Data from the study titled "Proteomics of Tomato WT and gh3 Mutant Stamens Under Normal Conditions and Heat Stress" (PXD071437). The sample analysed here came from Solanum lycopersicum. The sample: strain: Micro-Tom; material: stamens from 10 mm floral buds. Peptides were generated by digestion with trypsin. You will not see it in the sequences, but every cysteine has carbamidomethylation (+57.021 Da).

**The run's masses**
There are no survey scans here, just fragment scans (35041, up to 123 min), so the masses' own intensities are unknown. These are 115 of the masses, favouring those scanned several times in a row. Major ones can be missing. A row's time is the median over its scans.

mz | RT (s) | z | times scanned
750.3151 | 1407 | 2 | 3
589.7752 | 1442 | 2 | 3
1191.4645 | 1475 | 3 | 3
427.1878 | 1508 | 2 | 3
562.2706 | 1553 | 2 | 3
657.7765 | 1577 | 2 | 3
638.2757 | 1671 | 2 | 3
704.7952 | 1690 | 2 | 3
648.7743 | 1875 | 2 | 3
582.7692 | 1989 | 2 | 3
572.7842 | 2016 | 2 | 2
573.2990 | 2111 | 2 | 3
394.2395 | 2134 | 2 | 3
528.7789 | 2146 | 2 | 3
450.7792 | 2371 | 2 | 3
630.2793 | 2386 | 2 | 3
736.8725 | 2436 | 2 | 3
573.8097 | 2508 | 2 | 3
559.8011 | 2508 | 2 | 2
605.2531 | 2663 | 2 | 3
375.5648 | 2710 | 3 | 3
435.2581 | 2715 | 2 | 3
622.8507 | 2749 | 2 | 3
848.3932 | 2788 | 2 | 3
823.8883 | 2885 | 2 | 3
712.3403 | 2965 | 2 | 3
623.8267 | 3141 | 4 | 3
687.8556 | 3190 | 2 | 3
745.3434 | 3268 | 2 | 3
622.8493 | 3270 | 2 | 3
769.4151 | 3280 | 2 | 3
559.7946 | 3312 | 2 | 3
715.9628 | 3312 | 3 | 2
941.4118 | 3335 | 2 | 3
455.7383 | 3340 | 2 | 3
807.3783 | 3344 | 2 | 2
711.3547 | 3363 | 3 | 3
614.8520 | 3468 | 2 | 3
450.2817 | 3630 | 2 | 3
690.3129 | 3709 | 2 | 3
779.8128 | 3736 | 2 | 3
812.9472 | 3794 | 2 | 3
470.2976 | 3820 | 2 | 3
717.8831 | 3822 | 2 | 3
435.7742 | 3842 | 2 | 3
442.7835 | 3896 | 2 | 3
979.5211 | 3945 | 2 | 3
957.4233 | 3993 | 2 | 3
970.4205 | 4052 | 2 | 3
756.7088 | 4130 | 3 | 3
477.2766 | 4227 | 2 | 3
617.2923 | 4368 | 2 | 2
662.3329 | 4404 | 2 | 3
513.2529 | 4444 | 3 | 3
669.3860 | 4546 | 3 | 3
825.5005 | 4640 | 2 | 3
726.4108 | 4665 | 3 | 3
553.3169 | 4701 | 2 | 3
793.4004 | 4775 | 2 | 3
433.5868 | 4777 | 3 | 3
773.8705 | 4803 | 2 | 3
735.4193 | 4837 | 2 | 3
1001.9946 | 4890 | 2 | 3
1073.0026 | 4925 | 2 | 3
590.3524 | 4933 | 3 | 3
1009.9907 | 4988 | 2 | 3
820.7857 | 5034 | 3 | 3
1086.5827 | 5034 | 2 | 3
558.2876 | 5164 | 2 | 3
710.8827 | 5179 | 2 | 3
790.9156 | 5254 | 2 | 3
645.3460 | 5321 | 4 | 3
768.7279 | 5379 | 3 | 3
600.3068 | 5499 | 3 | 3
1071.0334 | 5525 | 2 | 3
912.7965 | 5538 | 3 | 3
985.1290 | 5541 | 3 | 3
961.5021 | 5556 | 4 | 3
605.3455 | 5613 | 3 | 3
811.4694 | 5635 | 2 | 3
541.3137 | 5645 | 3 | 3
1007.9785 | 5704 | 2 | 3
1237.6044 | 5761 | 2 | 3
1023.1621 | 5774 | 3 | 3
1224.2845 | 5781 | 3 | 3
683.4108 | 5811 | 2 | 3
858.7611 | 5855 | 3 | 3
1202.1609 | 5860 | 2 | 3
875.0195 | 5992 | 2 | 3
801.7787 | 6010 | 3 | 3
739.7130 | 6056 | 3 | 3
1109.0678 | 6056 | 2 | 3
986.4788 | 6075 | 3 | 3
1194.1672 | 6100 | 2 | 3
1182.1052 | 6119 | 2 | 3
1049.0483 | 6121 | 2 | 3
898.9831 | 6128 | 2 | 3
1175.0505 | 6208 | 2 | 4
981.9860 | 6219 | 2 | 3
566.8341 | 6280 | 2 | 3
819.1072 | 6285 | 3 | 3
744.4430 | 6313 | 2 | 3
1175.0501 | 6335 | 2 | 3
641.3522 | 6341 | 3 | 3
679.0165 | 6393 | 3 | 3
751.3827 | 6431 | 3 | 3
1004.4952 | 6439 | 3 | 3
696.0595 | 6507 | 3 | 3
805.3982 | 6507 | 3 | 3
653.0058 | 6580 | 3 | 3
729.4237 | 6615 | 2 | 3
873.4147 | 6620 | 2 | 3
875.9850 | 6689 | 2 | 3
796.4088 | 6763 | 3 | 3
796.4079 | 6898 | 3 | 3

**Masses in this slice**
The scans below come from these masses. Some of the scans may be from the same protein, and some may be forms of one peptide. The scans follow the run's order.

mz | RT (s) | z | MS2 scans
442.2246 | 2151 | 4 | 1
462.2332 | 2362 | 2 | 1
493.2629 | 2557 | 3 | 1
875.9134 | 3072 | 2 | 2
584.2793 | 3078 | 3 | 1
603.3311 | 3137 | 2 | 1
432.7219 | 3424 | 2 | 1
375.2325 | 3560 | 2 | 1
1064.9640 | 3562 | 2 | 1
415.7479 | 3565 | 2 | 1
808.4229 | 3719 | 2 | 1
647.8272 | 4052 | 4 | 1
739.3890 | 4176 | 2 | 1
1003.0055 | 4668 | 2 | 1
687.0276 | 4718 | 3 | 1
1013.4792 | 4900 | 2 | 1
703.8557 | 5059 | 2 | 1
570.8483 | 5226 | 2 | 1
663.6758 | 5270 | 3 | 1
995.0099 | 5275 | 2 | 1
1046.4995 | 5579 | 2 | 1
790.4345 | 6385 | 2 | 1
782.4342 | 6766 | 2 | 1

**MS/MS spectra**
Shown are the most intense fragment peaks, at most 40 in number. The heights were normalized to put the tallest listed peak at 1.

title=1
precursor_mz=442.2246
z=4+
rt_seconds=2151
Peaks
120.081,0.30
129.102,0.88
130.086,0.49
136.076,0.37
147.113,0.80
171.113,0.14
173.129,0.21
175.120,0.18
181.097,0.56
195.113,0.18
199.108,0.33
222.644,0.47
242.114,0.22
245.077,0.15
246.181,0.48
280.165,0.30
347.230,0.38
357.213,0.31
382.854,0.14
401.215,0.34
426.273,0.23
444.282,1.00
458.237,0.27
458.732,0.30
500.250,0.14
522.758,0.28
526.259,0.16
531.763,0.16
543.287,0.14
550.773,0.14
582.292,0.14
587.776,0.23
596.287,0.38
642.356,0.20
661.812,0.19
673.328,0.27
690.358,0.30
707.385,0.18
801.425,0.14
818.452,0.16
Peak annotations: nothing assigned
Rank 1: unassigned

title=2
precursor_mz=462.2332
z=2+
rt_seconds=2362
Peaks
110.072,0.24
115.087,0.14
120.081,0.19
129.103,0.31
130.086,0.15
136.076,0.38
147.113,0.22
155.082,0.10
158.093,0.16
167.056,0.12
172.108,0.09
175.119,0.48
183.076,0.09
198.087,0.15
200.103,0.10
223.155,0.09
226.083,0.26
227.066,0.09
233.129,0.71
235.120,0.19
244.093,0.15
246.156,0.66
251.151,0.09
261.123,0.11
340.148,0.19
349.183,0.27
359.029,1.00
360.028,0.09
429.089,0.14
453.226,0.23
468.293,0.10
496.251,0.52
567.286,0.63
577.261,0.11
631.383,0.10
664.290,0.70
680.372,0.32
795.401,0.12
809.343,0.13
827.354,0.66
Peak annotations:
175.119: y1 +R
349.183: y3 +SS
496.251: y4 +F
567.286: y5 +A
680.372: y6 +L
795.401: y7 +D
244.093: b2 +QD
158.093: y1-NH3
226.083: b2-H2O
227.066: b2-NH3
340.148: b3-NH3
453.226: prec-H2O++
120.081: immonium F
Rank 1: QDLAFSSR [very high]
From: Geraniol 10-hydroxylase (A0A3Q7F9Y6)

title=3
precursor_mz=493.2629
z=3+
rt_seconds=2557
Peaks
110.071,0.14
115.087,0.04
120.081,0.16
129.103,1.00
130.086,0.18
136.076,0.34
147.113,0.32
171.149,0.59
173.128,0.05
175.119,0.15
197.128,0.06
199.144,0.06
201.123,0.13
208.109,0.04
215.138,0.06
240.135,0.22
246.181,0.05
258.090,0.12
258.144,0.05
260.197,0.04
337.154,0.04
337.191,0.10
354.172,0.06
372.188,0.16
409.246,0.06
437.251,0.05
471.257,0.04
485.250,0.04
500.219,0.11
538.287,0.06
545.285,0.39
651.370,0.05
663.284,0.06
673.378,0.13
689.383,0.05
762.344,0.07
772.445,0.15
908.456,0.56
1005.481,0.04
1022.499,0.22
Peak annotations:
147.113: y1 +K
246.181: y2 +V
409.246: y3 +Y
538.287: y4 +E
651.370: y5 +L
908.456: y7 +PC
1022.499: y8 +N
199.144: b2 +VV
129.103: y1-H2O
130.086: y1-NH3
171.149: a2
240.135: int. EK-H2O
258.090: int. PC
258.144: int. EK
372.188: int. EKN
471.257: int. VEKN
500.219: int. PCLE
663.284: int. PCLEY
136.076: immonium Y
Rank 1: VVEKNPCLEYVK [very high]
From: tyrosine--tRNA ligase (LOC101247470, A0A3Q7EUN1)

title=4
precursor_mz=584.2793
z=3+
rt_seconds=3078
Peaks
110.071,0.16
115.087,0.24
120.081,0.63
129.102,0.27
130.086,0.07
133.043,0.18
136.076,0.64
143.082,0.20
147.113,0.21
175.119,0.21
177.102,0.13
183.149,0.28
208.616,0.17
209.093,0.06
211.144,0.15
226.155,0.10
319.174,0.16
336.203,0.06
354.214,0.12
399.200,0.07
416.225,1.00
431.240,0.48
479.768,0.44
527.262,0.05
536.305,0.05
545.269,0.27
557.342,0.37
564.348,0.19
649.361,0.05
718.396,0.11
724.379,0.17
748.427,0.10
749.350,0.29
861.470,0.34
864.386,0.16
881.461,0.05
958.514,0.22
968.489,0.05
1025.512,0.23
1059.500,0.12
Peak annotations:
175.119: y1 +R
319.174: y3 +SG
416.225: y4 +P
208.616: y4++
545.269: y5 +E
749.350: y7 +GF
864.386: y8 +D
226.155: b2 +KP
354.214: b3 +Q
564.348: b5 +PI
724.379: b6 +C
1059.500: b9 +YDG
399.200: y4-NH3
527.262: y5-H2O
336.203: b3-H2O
183.149: int. PI-CO
211.144: int. PI
120.081: immonium F
133.043: immonium C(cam)
136.076: immonium Y
Rank 1: KPQPICYDGFEPSGR [very high]
From: tyrosine--tRNA ligase (LOC101247470, A0A3Q7EUN1)

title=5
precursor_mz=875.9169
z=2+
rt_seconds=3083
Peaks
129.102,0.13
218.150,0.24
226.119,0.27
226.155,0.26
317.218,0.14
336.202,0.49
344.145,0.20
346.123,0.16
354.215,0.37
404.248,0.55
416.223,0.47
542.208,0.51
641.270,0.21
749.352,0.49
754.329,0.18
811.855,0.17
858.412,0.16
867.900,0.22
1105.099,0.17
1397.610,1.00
Same neutral mass as scan 4, at another charge and at about the same time. The peaks in common include that scan's b2, b3, y4 and y7.
Peak annotations:
416.223: y4
749.352: y7 +GFE
1397.610: y12
811.855: y14++ +PQ
226.155: b2 +KP
354.215: b3 +Q
754.329: y13-H2O++
336.202: b3-H2O
226.119: int. PQ
Rank 1: KPQPICYDGFEPSGR [high]
From: tyrosine--tRNA ligase (LOC101247470, A0A3Q7EUN1)

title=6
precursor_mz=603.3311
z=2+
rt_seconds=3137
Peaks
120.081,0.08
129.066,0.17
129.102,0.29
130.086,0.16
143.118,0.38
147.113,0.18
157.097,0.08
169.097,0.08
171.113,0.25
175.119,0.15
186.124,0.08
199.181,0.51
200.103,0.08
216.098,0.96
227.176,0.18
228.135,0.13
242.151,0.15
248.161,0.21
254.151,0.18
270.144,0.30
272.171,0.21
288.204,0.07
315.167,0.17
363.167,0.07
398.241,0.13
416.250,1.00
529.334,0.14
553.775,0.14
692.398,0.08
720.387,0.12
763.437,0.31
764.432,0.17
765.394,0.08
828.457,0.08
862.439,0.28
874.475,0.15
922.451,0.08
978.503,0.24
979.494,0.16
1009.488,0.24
Peak annotations:
147.113: y1 +K
248.161: y2 +T
416.250: y4 +PA
529.334: y5 +L
692.398: y6 +Y
763.437: y7 +A
216.098: b2 +TN
315.167: b3 +V
129.102: y1-H2O
130.086: y1-NH3
398.241: y4-H2O
874.475: y8-NH3
169.097: int. PA
200.103: int. QA
228.135: int. VQ
270.144: int. PAT
363.167: int. QAY
Rank 1: TNVQAYLPATK [very high]
From: glucan endo-1,3-beta-D-glucosidase (LOC101249056, A0A3Q7JBJ3)

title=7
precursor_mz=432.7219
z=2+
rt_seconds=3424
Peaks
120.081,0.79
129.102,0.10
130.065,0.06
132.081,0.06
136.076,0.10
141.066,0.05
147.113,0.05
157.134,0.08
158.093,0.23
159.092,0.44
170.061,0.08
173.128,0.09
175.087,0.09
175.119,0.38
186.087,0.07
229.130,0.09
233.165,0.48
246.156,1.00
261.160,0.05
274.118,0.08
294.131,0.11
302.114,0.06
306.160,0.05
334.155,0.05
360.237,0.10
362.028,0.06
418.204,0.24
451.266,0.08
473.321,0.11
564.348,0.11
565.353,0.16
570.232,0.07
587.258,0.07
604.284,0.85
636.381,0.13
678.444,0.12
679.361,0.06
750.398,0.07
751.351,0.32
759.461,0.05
Peak annotations:
175.119: y1 +R
246.156: y2 +A
418.204: y4 +GD
604.284: y5 +W
751.351: y6 +F
261.160: b2 +IF
158.093: y1-NH3
229.130: y2-NH3
587.258: y5-NH3
294.131: y5-NH3++
233.165: a2
306.160: int. FW-CO
334.155: int. FW
120.081: immonium F
159.092: immonium W
Rank 1: IFWGDAR [very high]
From: UspA domain-containing protein (LOC101261951, A0A3Q7EF29)

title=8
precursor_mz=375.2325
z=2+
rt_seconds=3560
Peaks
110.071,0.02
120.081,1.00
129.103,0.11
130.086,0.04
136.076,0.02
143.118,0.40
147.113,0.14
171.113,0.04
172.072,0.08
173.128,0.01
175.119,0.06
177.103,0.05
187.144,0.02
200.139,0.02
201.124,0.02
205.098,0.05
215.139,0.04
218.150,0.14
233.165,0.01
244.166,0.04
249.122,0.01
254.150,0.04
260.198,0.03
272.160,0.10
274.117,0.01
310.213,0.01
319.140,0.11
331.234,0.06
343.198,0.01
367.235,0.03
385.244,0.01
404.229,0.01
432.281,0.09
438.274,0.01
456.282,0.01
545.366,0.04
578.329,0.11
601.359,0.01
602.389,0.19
Peak annotations:
147.113: y1 +K
218.150: y2 +A
331.234: y3 +L
432.281: y4 +T
545.366: y5 +L
602.389: y6 +G
205.098: b2 +FG
129.103: y1-H2O
130.086: y1-NH3
200.139: y2-H2O
201.124: y2-NH3
177.103: a2
143.118: int. GL-CO
171.113: int. GL
187.144: int. LT-CO
215.139: int. LT
254.150: int. GLT-H2O
272.160: int. GLT
385.244: int. GLTL
120.081: immonium F
Rank 1: FGLTLAK [moderate] or FGITLAK [very low]
Mass alone cannot separate the I and L versions.
From: Geraniol 10-hydroxylase (A0A3Q7F9Y6)

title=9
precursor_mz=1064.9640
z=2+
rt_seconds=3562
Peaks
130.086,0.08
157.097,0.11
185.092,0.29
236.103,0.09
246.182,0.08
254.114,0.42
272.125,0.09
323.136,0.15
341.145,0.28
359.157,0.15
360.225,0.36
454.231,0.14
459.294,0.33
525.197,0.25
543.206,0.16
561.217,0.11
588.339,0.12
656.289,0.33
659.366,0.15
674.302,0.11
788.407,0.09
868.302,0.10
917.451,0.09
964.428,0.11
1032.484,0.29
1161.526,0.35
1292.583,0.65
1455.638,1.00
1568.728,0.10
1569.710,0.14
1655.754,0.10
Peak annotations:
246.182: y2 +VK
360.225: y3 +N
459.294: y4 +V
588.339: y5 +E
659.366: y6 +A
788.407: y7 +E
917.451: y8 +E
1032.484: y9 +D
1161.526: y10 +E
1292.583: y11 +M
1455.638: y12 +Y
1568.728: y13 +I
1655.754: y14 +S
561.217: b6
674.302: b7 +I
130.086: y1-NH3
543.206: b6-H2O
656.289: b7-H2O
272.125: a3
157.097: int. PS-CO
185.092: int. PS
359.157: int. PSSS
Rank 1: SDPSSSIYMEDEEAEVNVK [very high]
From: tyrosine--tRNA ligase (LOC101247470, A0A3Q7EUN1)

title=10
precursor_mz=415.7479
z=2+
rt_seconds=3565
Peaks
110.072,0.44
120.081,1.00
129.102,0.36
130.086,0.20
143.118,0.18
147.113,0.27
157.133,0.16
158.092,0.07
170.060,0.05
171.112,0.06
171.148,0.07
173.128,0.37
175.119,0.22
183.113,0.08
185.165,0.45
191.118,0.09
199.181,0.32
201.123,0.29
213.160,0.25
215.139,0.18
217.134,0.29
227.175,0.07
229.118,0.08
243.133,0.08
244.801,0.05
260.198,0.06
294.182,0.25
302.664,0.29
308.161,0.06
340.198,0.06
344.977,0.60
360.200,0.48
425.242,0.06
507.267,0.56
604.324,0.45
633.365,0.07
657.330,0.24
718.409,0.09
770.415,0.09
Peak annotations:
175.119: y1 +R
360.200: y4 +GAG
507.267: y5 +F
604.324: y6 +P
302.664: y6++
227.175: b2 +LI
158.092: y1-NH3
199.181: a2
120.081: immonium F
Rank 1: LIPFGAGR [moderate] or LLPFGAGR [very low]
Mass alone cannot separate the I and L versions.
From: Geraniol 10-hydroxylase (A0A3Q7F9Y6)

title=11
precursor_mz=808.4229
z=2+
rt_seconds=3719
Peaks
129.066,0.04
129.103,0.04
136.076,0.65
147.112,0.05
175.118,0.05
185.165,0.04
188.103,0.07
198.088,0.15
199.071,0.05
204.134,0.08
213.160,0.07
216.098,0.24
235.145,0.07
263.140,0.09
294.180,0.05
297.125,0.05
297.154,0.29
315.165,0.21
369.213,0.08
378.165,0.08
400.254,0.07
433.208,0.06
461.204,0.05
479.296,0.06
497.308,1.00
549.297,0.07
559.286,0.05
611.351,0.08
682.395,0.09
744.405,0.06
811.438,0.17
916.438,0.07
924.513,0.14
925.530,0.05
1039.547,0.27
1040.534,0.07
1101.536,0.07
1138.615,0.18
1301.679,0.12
Peak annotations:
147.112: y1 +K
204.134: y2 +G
400.254: y4 +PV
497.308: y5 +P
611.351: y6 +N
682.395: y7 +A
811.438: y8 +E
924.513: y9 +L
1039.547: y10 +D
1138.615: y11 +V
1301.679: y12 +Y
744.405: y14++ +SV
216.098: b2 +QS
315.165: b3 +V
129.103: y1-H2O
198.088: b2-H2O
199.071: b2-NH3
297.154: b3-H2O
461.204: b4-NH3
559.286: b5-H2O
916.438: b8-H2O
1101.536: b10-H2O
188.103: a2
235.145: int. VY-CO
263.140: int. VY
294.180: int. PPV
378.165: int. YVD
136.076: immonium Y
Rank 1: QSVYVDLEANPPVGK [very high]
From: YbaK/aminoacyl-tRNA synthetase-associated domain-containing protein (LOC101258379, A0A3Q7GTW7)

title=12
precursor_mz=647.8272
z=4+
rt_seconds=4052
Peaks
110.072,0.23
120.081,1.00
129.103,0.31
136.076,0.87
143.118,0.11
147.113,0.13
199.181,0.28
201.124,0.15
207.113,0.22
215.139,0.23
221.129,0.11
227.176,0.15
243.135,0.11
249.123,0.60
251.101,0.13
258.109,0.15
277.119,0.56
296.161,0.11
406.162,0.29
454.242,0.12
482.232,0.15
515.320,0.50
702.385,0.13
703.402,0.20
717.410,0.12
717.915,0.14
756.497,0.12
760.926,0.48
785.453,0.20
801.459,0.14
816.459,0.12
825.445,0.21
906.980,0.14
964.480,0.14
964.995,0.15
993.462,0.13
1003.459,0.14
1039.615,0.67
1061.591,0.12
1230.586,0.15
Peak annotations:
147.113: y1 +K
515.320: y5
756.497: y7 +LK
1039.615: y10 +PAD
717.410: y14++
760.926: y15++ +S
825.445: y16++ +E
906.980: y17++ +Y
277.119: b2 +FE
406.162: b3 +E
129.103: y1-H2O
201.124: y4-NH3++
249.123: a2
215.139: int. EL-CO
243.135: int. EL
258.109: int. AAD
110.072: immonium H
120.081: immonium F
136.076: immonium Y
717.915: y14++ M+1
Rank 1: FEELAADYESGSLHPADLKPALSK [very high]
From: tyrosine--tRNA ligase (LOC101247470, A0A3Q7EUN1)

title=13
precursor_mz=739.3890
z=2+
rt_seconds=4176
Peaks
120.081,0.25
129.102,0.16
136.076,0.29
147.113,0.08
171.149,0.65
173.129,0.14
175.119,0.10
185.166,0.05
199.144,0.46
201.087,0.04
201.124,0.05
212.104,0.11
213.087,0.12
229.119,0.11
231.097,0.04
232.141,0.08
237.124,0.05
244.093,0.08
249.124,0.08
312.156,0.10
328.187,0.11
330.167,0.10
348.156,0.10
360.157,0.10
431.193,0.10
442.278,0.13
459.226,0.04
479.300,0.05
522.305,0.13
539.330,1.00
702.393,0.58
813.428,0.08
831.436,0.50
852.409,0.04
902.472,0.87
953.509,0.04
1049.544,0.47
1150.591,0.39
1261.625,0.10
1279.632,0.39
Peak annotations:
147.113: y1 +K
1150.591: y9
1279.632: y10 +E
199.144: b2 +VV
328.187: b3 +E
129.102: y1-H2O
1261.625: y10-H2O
171.149: a2
136.076: immonium Y
Rank 1: VVEKNPCLEYVK [high]
From: tyrosine--tRNA ligase (LOC101247470, A0A3Q7EUN1)

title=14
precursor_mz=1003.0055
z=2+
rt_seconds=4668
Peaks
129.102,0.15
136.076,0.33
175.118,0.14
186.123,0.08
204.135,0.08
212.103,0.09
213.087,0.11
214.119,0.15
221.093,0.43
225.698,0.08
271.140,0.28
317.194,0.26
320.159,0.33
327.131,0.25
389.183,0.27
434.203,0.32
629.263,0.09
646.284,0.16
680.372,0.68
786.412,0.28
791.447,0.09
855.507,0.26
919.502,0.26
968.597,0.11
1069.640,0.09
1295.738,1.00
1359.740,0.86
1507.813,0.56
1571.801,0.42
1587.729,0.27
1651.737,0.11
Peak annotations:
175.118: y1 +R
317.194: y3 +AA
791.447: y7
919.502: y8 +Q
1359.740: y12
680.372: y12++
1571.801: y14 +PD
786.412: y14++
221.093: b2 +YG
320.159: b3 +V
434.203: b4 +N
646.284: b6 +PD
855.507: y8-CH4SO
968.597: y9-CH4SO
1069.640: y10-CH4SO
1295.738: y12-CH4SO
1507.813: y14-CH4SO
629.263: b6-NH3
186.123: int. VN-CO
212.103: int. NP
213.087: int. PD
214.119: int. VN
271.140: int. GVN
327.131: int. NPD
136.076: immonium Y
Rank 1: YGVNPDPETLQM[+15.9949]ITLAAR [high]
From: UspA domain-containing protein (LOC101261951, A0A3Q7EF29)

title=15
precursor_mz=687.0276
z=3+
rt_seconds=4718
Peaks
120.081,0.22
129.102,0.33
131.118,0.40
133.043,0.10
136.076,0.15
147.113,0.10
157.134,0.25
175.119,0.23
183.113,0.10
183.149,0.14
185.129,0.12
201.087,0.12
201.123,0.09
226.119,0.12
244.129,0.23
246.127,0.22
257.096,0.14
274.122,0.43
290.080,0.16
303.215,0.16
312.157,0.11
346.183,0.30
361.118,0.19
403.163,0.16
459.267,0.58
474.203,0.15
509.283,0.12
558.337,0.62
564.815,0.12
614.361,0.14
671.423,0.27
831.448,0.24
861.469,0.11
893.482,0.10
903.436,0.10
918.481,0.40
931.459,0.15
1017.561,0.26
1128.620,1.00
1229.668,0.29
Peak annotations:
175.119: y1 +R
346.183: y3 +GN
459.267: y4 +I
558.337: y5 +V
671.423: y6 +L
831.448: y7 +C
918.481: y8 +S
1128.620: y10 +PL
564.815: y10++
1229.668: y11 +T
893.482: y16++
274.122: b2 +LC
403.163: b3 +E
474.203: b4 +A
931.459: b8
246.127: a2
157.134: int. AI-CO
183.113: int. LS-H2O
185.129: int. AI
201.087: int. EA
201.123: int. LS
244.129: int. DK
290.080: int. CE
361.118: int. CEA
133.043: immonium C(cam)
Rank 1: LCEAIDKTPLSCLVIGNR [very high]
From: UspA domain-containing protein (LOC101261951, A0A3Q7EF29)

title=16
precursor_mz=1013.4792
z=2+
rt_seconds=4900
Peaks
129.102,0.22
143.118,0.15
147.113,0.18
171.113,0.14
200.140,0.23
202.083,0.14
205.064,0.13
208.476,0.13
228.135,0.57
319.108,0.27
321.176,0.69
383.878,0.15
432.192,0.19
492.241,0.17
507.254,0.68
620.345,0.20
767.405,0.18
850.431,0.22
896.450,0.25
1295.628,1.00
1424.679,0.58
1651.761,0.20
Peak annotations:
147.113: y1 +K
321.176: y3 +SS
507.254: y4 +W
620.345: y5 +L
767.405: y6 +F
896.450: y7 +E
1295.628: y11
1424.679: y12 +E
171.113: b2 +AV
228.135: b3 +G
129.102: y1-H2O
143.118: a2
200.140: a3
205.064: int. GM[+15.9949]
319.108: int. GM[+15.9949]N
432.192: int. GM[+15.9949]NL
Rank 1: AVGM[+15.9949]NLEGDQVEFLWSSK [very high]
From: tyrosine--tRNA ligase (LOC101247470, A0A3Q7EUN1)

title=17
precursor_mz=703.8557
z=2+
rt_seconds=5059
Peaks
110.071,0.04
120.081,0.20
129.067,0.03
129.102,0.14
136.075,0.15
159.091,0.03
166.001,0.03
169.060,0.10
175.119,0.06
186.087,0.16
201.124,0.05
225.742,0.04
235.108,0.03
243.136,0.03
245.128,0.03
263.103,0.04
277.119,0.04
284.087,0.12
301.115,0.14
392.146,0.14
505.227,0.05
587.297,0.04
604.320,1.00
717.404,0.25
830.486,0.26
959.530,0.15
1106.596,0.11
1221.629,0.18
Peak annotations:
175.119: y1 +R
604.320: y6
717.404: y7 +I
830.486: y8 +L
959.530: y9 +E
1106.596: y10 +F
1221.629: y11 +D
186.087: b2 +GQ
301.115: b3 +D
587.297: y6-NH3
169.060: b2-NH3
284.087: b3-NH3
129.067: int. GA
235.108: int. DF-CO
243.136: int. EL
245.128: int. PF
263.103: int. DF
277.119: int. FE
392.146: int. DFE
505.227: int. DFEL
120.081: immonium F
Rank 1: GQDFELIPFGAGR [moderate] or GQDFELLPFGAGR [very low]
Mass alone cannot separate the I and L versions.
From: Geraniol 10-hydroxylase (A0A3Q7F9Y6)

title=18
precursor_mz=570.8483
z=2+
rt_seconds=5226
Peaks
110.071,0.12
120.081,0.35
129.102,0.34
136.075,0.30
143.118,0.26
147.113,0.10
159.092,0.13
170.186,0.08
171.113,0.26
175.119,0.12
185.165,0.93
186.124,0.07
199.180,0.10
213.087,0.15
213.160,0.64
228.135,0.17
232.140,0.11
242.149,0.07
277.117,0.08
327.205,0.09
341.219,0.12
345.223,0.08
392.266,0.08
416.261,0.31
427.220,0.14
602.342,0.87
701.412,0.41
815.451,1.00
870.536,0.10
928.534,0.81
Peak annotations:
175.119: y1 +R
232.140: y2 +G
345.223: y3 +I
416.261: y4 +A
602.342: y5 +W
701.412: y6 +V
815.451: y7 +N
928.534: y8 +I
213.160: b2 +VL
185.165: a2
143.118: int. IG-CO
171.113: int. IG
228.135: int. IN
242.149: int. AIG
327.205: int. INV
341.219: int. LIN
159.092: immonium W
Rank 1: VLINVWAIGR [very high]
From: Geraniol 10-hydroxylase (A0A3Q7F9Y6)

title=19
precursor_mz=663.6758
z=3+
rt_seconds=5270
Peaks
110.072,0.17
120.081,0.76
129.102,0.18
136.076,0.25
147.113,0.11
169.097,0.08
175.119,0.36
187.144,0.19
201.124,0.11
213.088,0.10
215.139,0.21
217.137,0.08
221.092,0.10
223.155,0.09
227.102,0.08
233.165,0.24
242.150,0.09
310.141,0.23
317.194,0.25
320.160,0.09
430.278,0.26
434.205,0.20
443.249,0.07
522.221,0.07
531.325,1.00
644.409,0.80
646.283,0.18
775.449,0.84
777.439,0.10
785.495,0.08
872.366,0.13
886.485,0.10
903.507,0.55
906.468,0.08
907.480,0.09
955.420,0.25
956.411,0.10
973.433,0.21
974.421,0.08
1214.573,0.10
Relative to scan 14, this peptide measures about 15.99 Da lighter. The peaks in common include scan 14's b2, b3, b4, b6, y1 and y3. Moved by the same mass: that scan's y7 to 775.449, y8 to 903.507.
Peak annotations:
175.119: y1 +R
317.194: y3 +AA
430.278: y4 +L
531.325: y5 +T
644.409: y6 +I
775.449: y7 +M
903.507: y8 +Q
221.092: b2 +YG
320.160: b3 +V
434.205: b4 +N
646.283: b6 +PD
973.433: b9 +PET
1214.573: b11 +LQ
886.485: y8-NH3
443.249: y8-H2O++
955.420: b9-H2O
956.411: b9-NH3
187.144: int. TL-CO
213.088: int. PD
215.139: int. TL
227.102: int. PE
242.150: int. LQ
310.141: int. PDP
136.076: immonium Y
Rank 1: YGVNPDPETLQMITLAAR [very high]
From: UspA domain-containing protein (LOC101261951, A0A3Q7EF29)

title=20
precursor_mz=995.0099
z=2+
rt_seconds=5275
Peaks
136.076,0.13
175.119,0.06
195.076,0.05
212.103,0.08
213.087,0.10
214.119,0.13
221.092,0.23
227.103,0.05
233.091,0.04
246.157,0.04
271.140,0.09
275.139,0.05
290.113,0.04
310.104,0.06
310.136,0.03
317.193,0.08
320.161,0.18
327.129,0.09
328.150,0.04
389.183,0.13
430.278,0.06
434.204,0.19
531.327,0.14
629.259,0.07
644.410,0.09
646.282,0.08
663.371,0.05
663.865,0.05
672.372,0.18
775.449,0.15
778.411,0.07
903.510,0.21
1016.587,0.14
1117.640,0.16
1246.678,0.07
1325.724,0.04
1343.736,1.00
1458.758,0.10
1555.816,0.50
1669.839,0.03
The same neutral mass as scan 19, at another charge and at about the same time. Shared peaks include that scan's b6, y1, y3, y4, y5, y6, y7 and y8.
Peak annotations:
175.119: y1 +R
246.157: y2 +A
317.193: y3 +A
430.278: y4 +L
531.327: y5 +T
644.410: y6 +I
775.449: y7 +M
903.510: y8 +Q
1016.587: y9 +L
1117.640: y10 +T
1246.678: y11 +E
1343.736: y12 +P
672.372: y12++
1458.758: y13 +D
1555.816: y14 +P
778.411: y14++
221.092: b2 +YG
320.161: b3 +V
434.204: b4 +N
646.282: b6 +PD
1325.724: y12-H2O
663.371: y12-H2O++
663.865: y12-NH3++
629.259: b6-NH3
212.103: int. NP
213.087: int. PD
214.119: int. VN
227.103: int. PE
271.140: int. GVN
327.129: int. NPD
328.150: int. PET
136.076: immonium Y
Rank 1: YGVNPDPETLQMITLAAR [very high]
From: UspA domain-containing protein (LOC101261951, A0A3Q7EF29)

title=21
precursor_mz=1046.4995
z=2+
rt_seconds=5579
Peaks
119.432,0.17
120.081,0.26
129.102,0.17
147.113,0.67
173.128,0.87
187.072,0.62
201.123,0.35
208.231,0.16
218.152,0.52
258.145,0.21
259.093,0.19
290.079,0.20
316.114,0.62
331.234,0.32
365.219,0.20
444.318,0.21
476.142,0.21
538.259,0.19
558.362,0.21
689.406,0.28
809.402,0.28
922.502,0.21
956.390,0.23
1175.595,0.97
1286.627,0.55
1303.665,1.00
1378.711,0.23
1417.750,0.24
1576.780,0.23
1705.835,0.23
Peak annotations:
147.113: y1 +K
218.152: y2 +A
331.234: y3 +L
444.318: y4 +L
558.362: y5 +N
689.406: y6 +M
1175.595: y10
1303.665: y11 +Q
1576.780: y13 +CI
1705.835: y14 +E
201.123: b2 +SI
258.145: b3 +G
129.102: y1-H2O
1286.627: y11-NH3
173.128: a2
187.072: int. GE
259.093: int. EE
290.079: int. EC
316.114: int. GEE
476.142: int. GEEC
Rank 1: SIGEECIQEDELMNLLAK [very high]
From: tyrosine--tRNA ligase (LOC101247470, A0A3Q7EUN1)

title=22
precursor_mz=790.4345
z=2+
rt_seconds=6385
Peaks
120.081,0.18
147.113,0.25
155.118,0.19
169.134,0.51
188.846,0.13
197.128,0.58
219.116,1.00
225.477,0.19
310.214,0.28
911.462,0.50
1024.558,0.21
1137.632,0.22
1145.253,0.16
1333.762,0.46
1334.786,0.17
Peak annotations:
147.113: y1 +K
911.462: y8
1024.558: y9 +L
1137.632: y10 +L
1333.762: y12 +PV
219.116: a2
169.134: int. VP-CO
197.128: int. VP
310.214: int. PVL
120.081: immonium F
Rank 1: M[+15.9949]VPVLLGTMLNTFK [high]
From: Geraniol 10-hydroxylase (A0A3Q7F9Y6)

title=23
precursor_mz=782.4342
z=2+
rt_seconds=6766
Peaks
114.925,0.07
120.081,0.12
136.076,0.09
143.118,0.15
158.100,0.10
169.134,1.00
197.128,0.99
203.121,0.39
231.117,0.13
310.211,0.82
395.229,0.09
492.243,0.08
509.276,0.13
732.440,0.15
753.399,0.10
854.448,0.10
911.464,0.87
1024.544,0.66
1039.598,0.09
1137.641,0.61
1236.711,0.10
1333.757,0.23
Relative to scan 22, this peptide measures about 16.00 Da lighter. Recurring here: that scan's y8, y9, y10 and y12.
Peak annotations:
395.229: y3 +TFK
509.276: y4 +N
753.399: y6 +ML
854.448: y7 +T
911.464: y8 +G
1024.544: y9 +L
1137.641: y10 +L
1236.711: y11 +V
1333.757: y12 +P
231.117: b2 +MV
492.243: y4-NH3
203.121: a2
169.134: int. VP-CO
197.128: int. VP
310.211: int. PVL
120.081: immonium F
Rank 1: MVPVLLGTMLNTFK [very high]
From: Geraniol 10-hydroxylase (A0A3Q7F9Y6)

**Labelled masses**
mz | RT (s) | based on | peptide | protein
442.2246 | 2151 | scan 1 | no label | -
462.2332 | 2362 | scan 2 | QDLAFSSR | Geraniol 10-hydroxylase (A0A3Q7F9Y6)
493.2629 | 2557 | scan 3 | VVEKNPCLEYVK | tyrosine--tRNA ligase (A0A3Q7EUN1)
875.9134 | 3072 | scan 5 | KPQPICYDGFEPSGR | tyrosine--tRNA ligase (A0A3Q7EUN1)
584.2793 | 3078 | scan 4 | KPQPICYDGFEPSGR | tyrosine--tRNA ligase (A0A3Q7EUN1)
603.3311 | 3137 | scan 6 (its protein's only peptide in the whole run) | TNVQAYLPATK | glucan endo-1,3-beta-D-glucosidase (A0A3Q7JBJ3) (rests on one peptide)
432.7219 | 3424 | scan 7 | IFWGDAR | UspA domain-containing protein (A0A3Q7EF29)
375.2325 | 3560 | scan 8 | FGLTLAK (I or L uncertain) | Geraniol 10-hydroxylase (A0A3Q7F9Y6)
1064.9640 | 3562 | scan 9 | SDPSSSIYMEDEEAEVNVK | tyrosine--tRNA ligase (A0A3Q7EUN1)
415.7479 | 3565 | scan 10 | LIPFGAGR (I or L uncertain) | Geraniol 10-hydroxylase (A0A3Q7F9Y6)
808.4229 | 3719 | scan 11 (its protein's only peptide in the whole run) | QSVYVDLEANPPVGK | YbaK/aminoacyl-tRNA synthetase-associated domain-containing protein (A0A3Q7GTW7) (rests on one peptide)
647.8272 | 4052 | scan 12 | FEELAADYESGSLHPADLKPALSK | tyrosine--tRNA ligase (A0A3Q7EUN1)
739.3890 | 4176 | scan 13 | VVEKNPCLEYVK | tyrosine--tRNA ligase (A0A3Q7EUN1)
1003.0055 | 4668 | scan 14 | YGVNPDPETLQM[+15.9949]ITLAAR | UspA domain-containing protein (A0A3Q7EF29)
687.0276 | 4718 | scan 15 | LCEAIDKTPLSCLVIGNR | UspA domain-containing protein (A0A3Q7EF29)
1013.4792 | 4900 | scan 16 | AVGM[+15.9949]NLEGDQVEFLWSSK | tyrosine--tRNA ligase (A0A3Q7EUN1)
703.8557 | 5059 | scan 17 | GQDFELIPFGAGR (I or L uncertain) | Geraniol 10-hydroxylase (A0A3Q7F9Y6)
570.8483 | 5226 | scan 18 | VLINVWAIGR | Geraniol 10-hydroxylase (A0A3Q7F9Y6)
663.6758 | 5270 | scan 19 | YGVNPDPETLQMITLAAR | UspA domain-containing protein (A0A3Q7EF29)
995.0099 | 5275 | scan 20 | YGVNPDPETLQMITLAAR | UspA domain-containing protein (A0A3Q7EF29)
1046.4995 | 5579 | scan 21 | SIGEECIQEDELMNLLAK | tyrosine--tRNA ligase (A0A3Q7EUN1)
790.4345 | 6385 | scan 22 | M[+15.9949]VPVLLGTMLNTFK | Geraniol 10-hydroxylase (A0A3Q7F9Y6)
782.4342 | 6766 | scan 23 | MVPVLLGTMLNTFK | Geraniol 10-hydroxylase (A0A3Q7F9Y6)

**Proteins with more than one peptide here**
- Scans 2, 8, 10, 17, 18, 22 and 23: 6 peptides of Geraniol 10-hydroxylase (A0A3Q7F9Y6). These scans cover residues 94-101, 392-401, 426-438, 450-463 and 481-487 of its 958 residues.
- Scans 3, 4, 5, 9, 12, 13, 16 and 21: 6 peptides of tyrosine--tRNA ligase (LOC101247470, A0A3Q7EUN1). These scans cover residues 54-86, 144-161, 271-289, 299-310 and 337-360 of its 393 residues.
- Scans 7, 14, 15, 19 and 20: 3 peptides of UspA domain-containing protein (LOC101261951, A0A3Q7EF29). These scans cover residues 77-94, 104-110 and 113-130 of its 163 residues.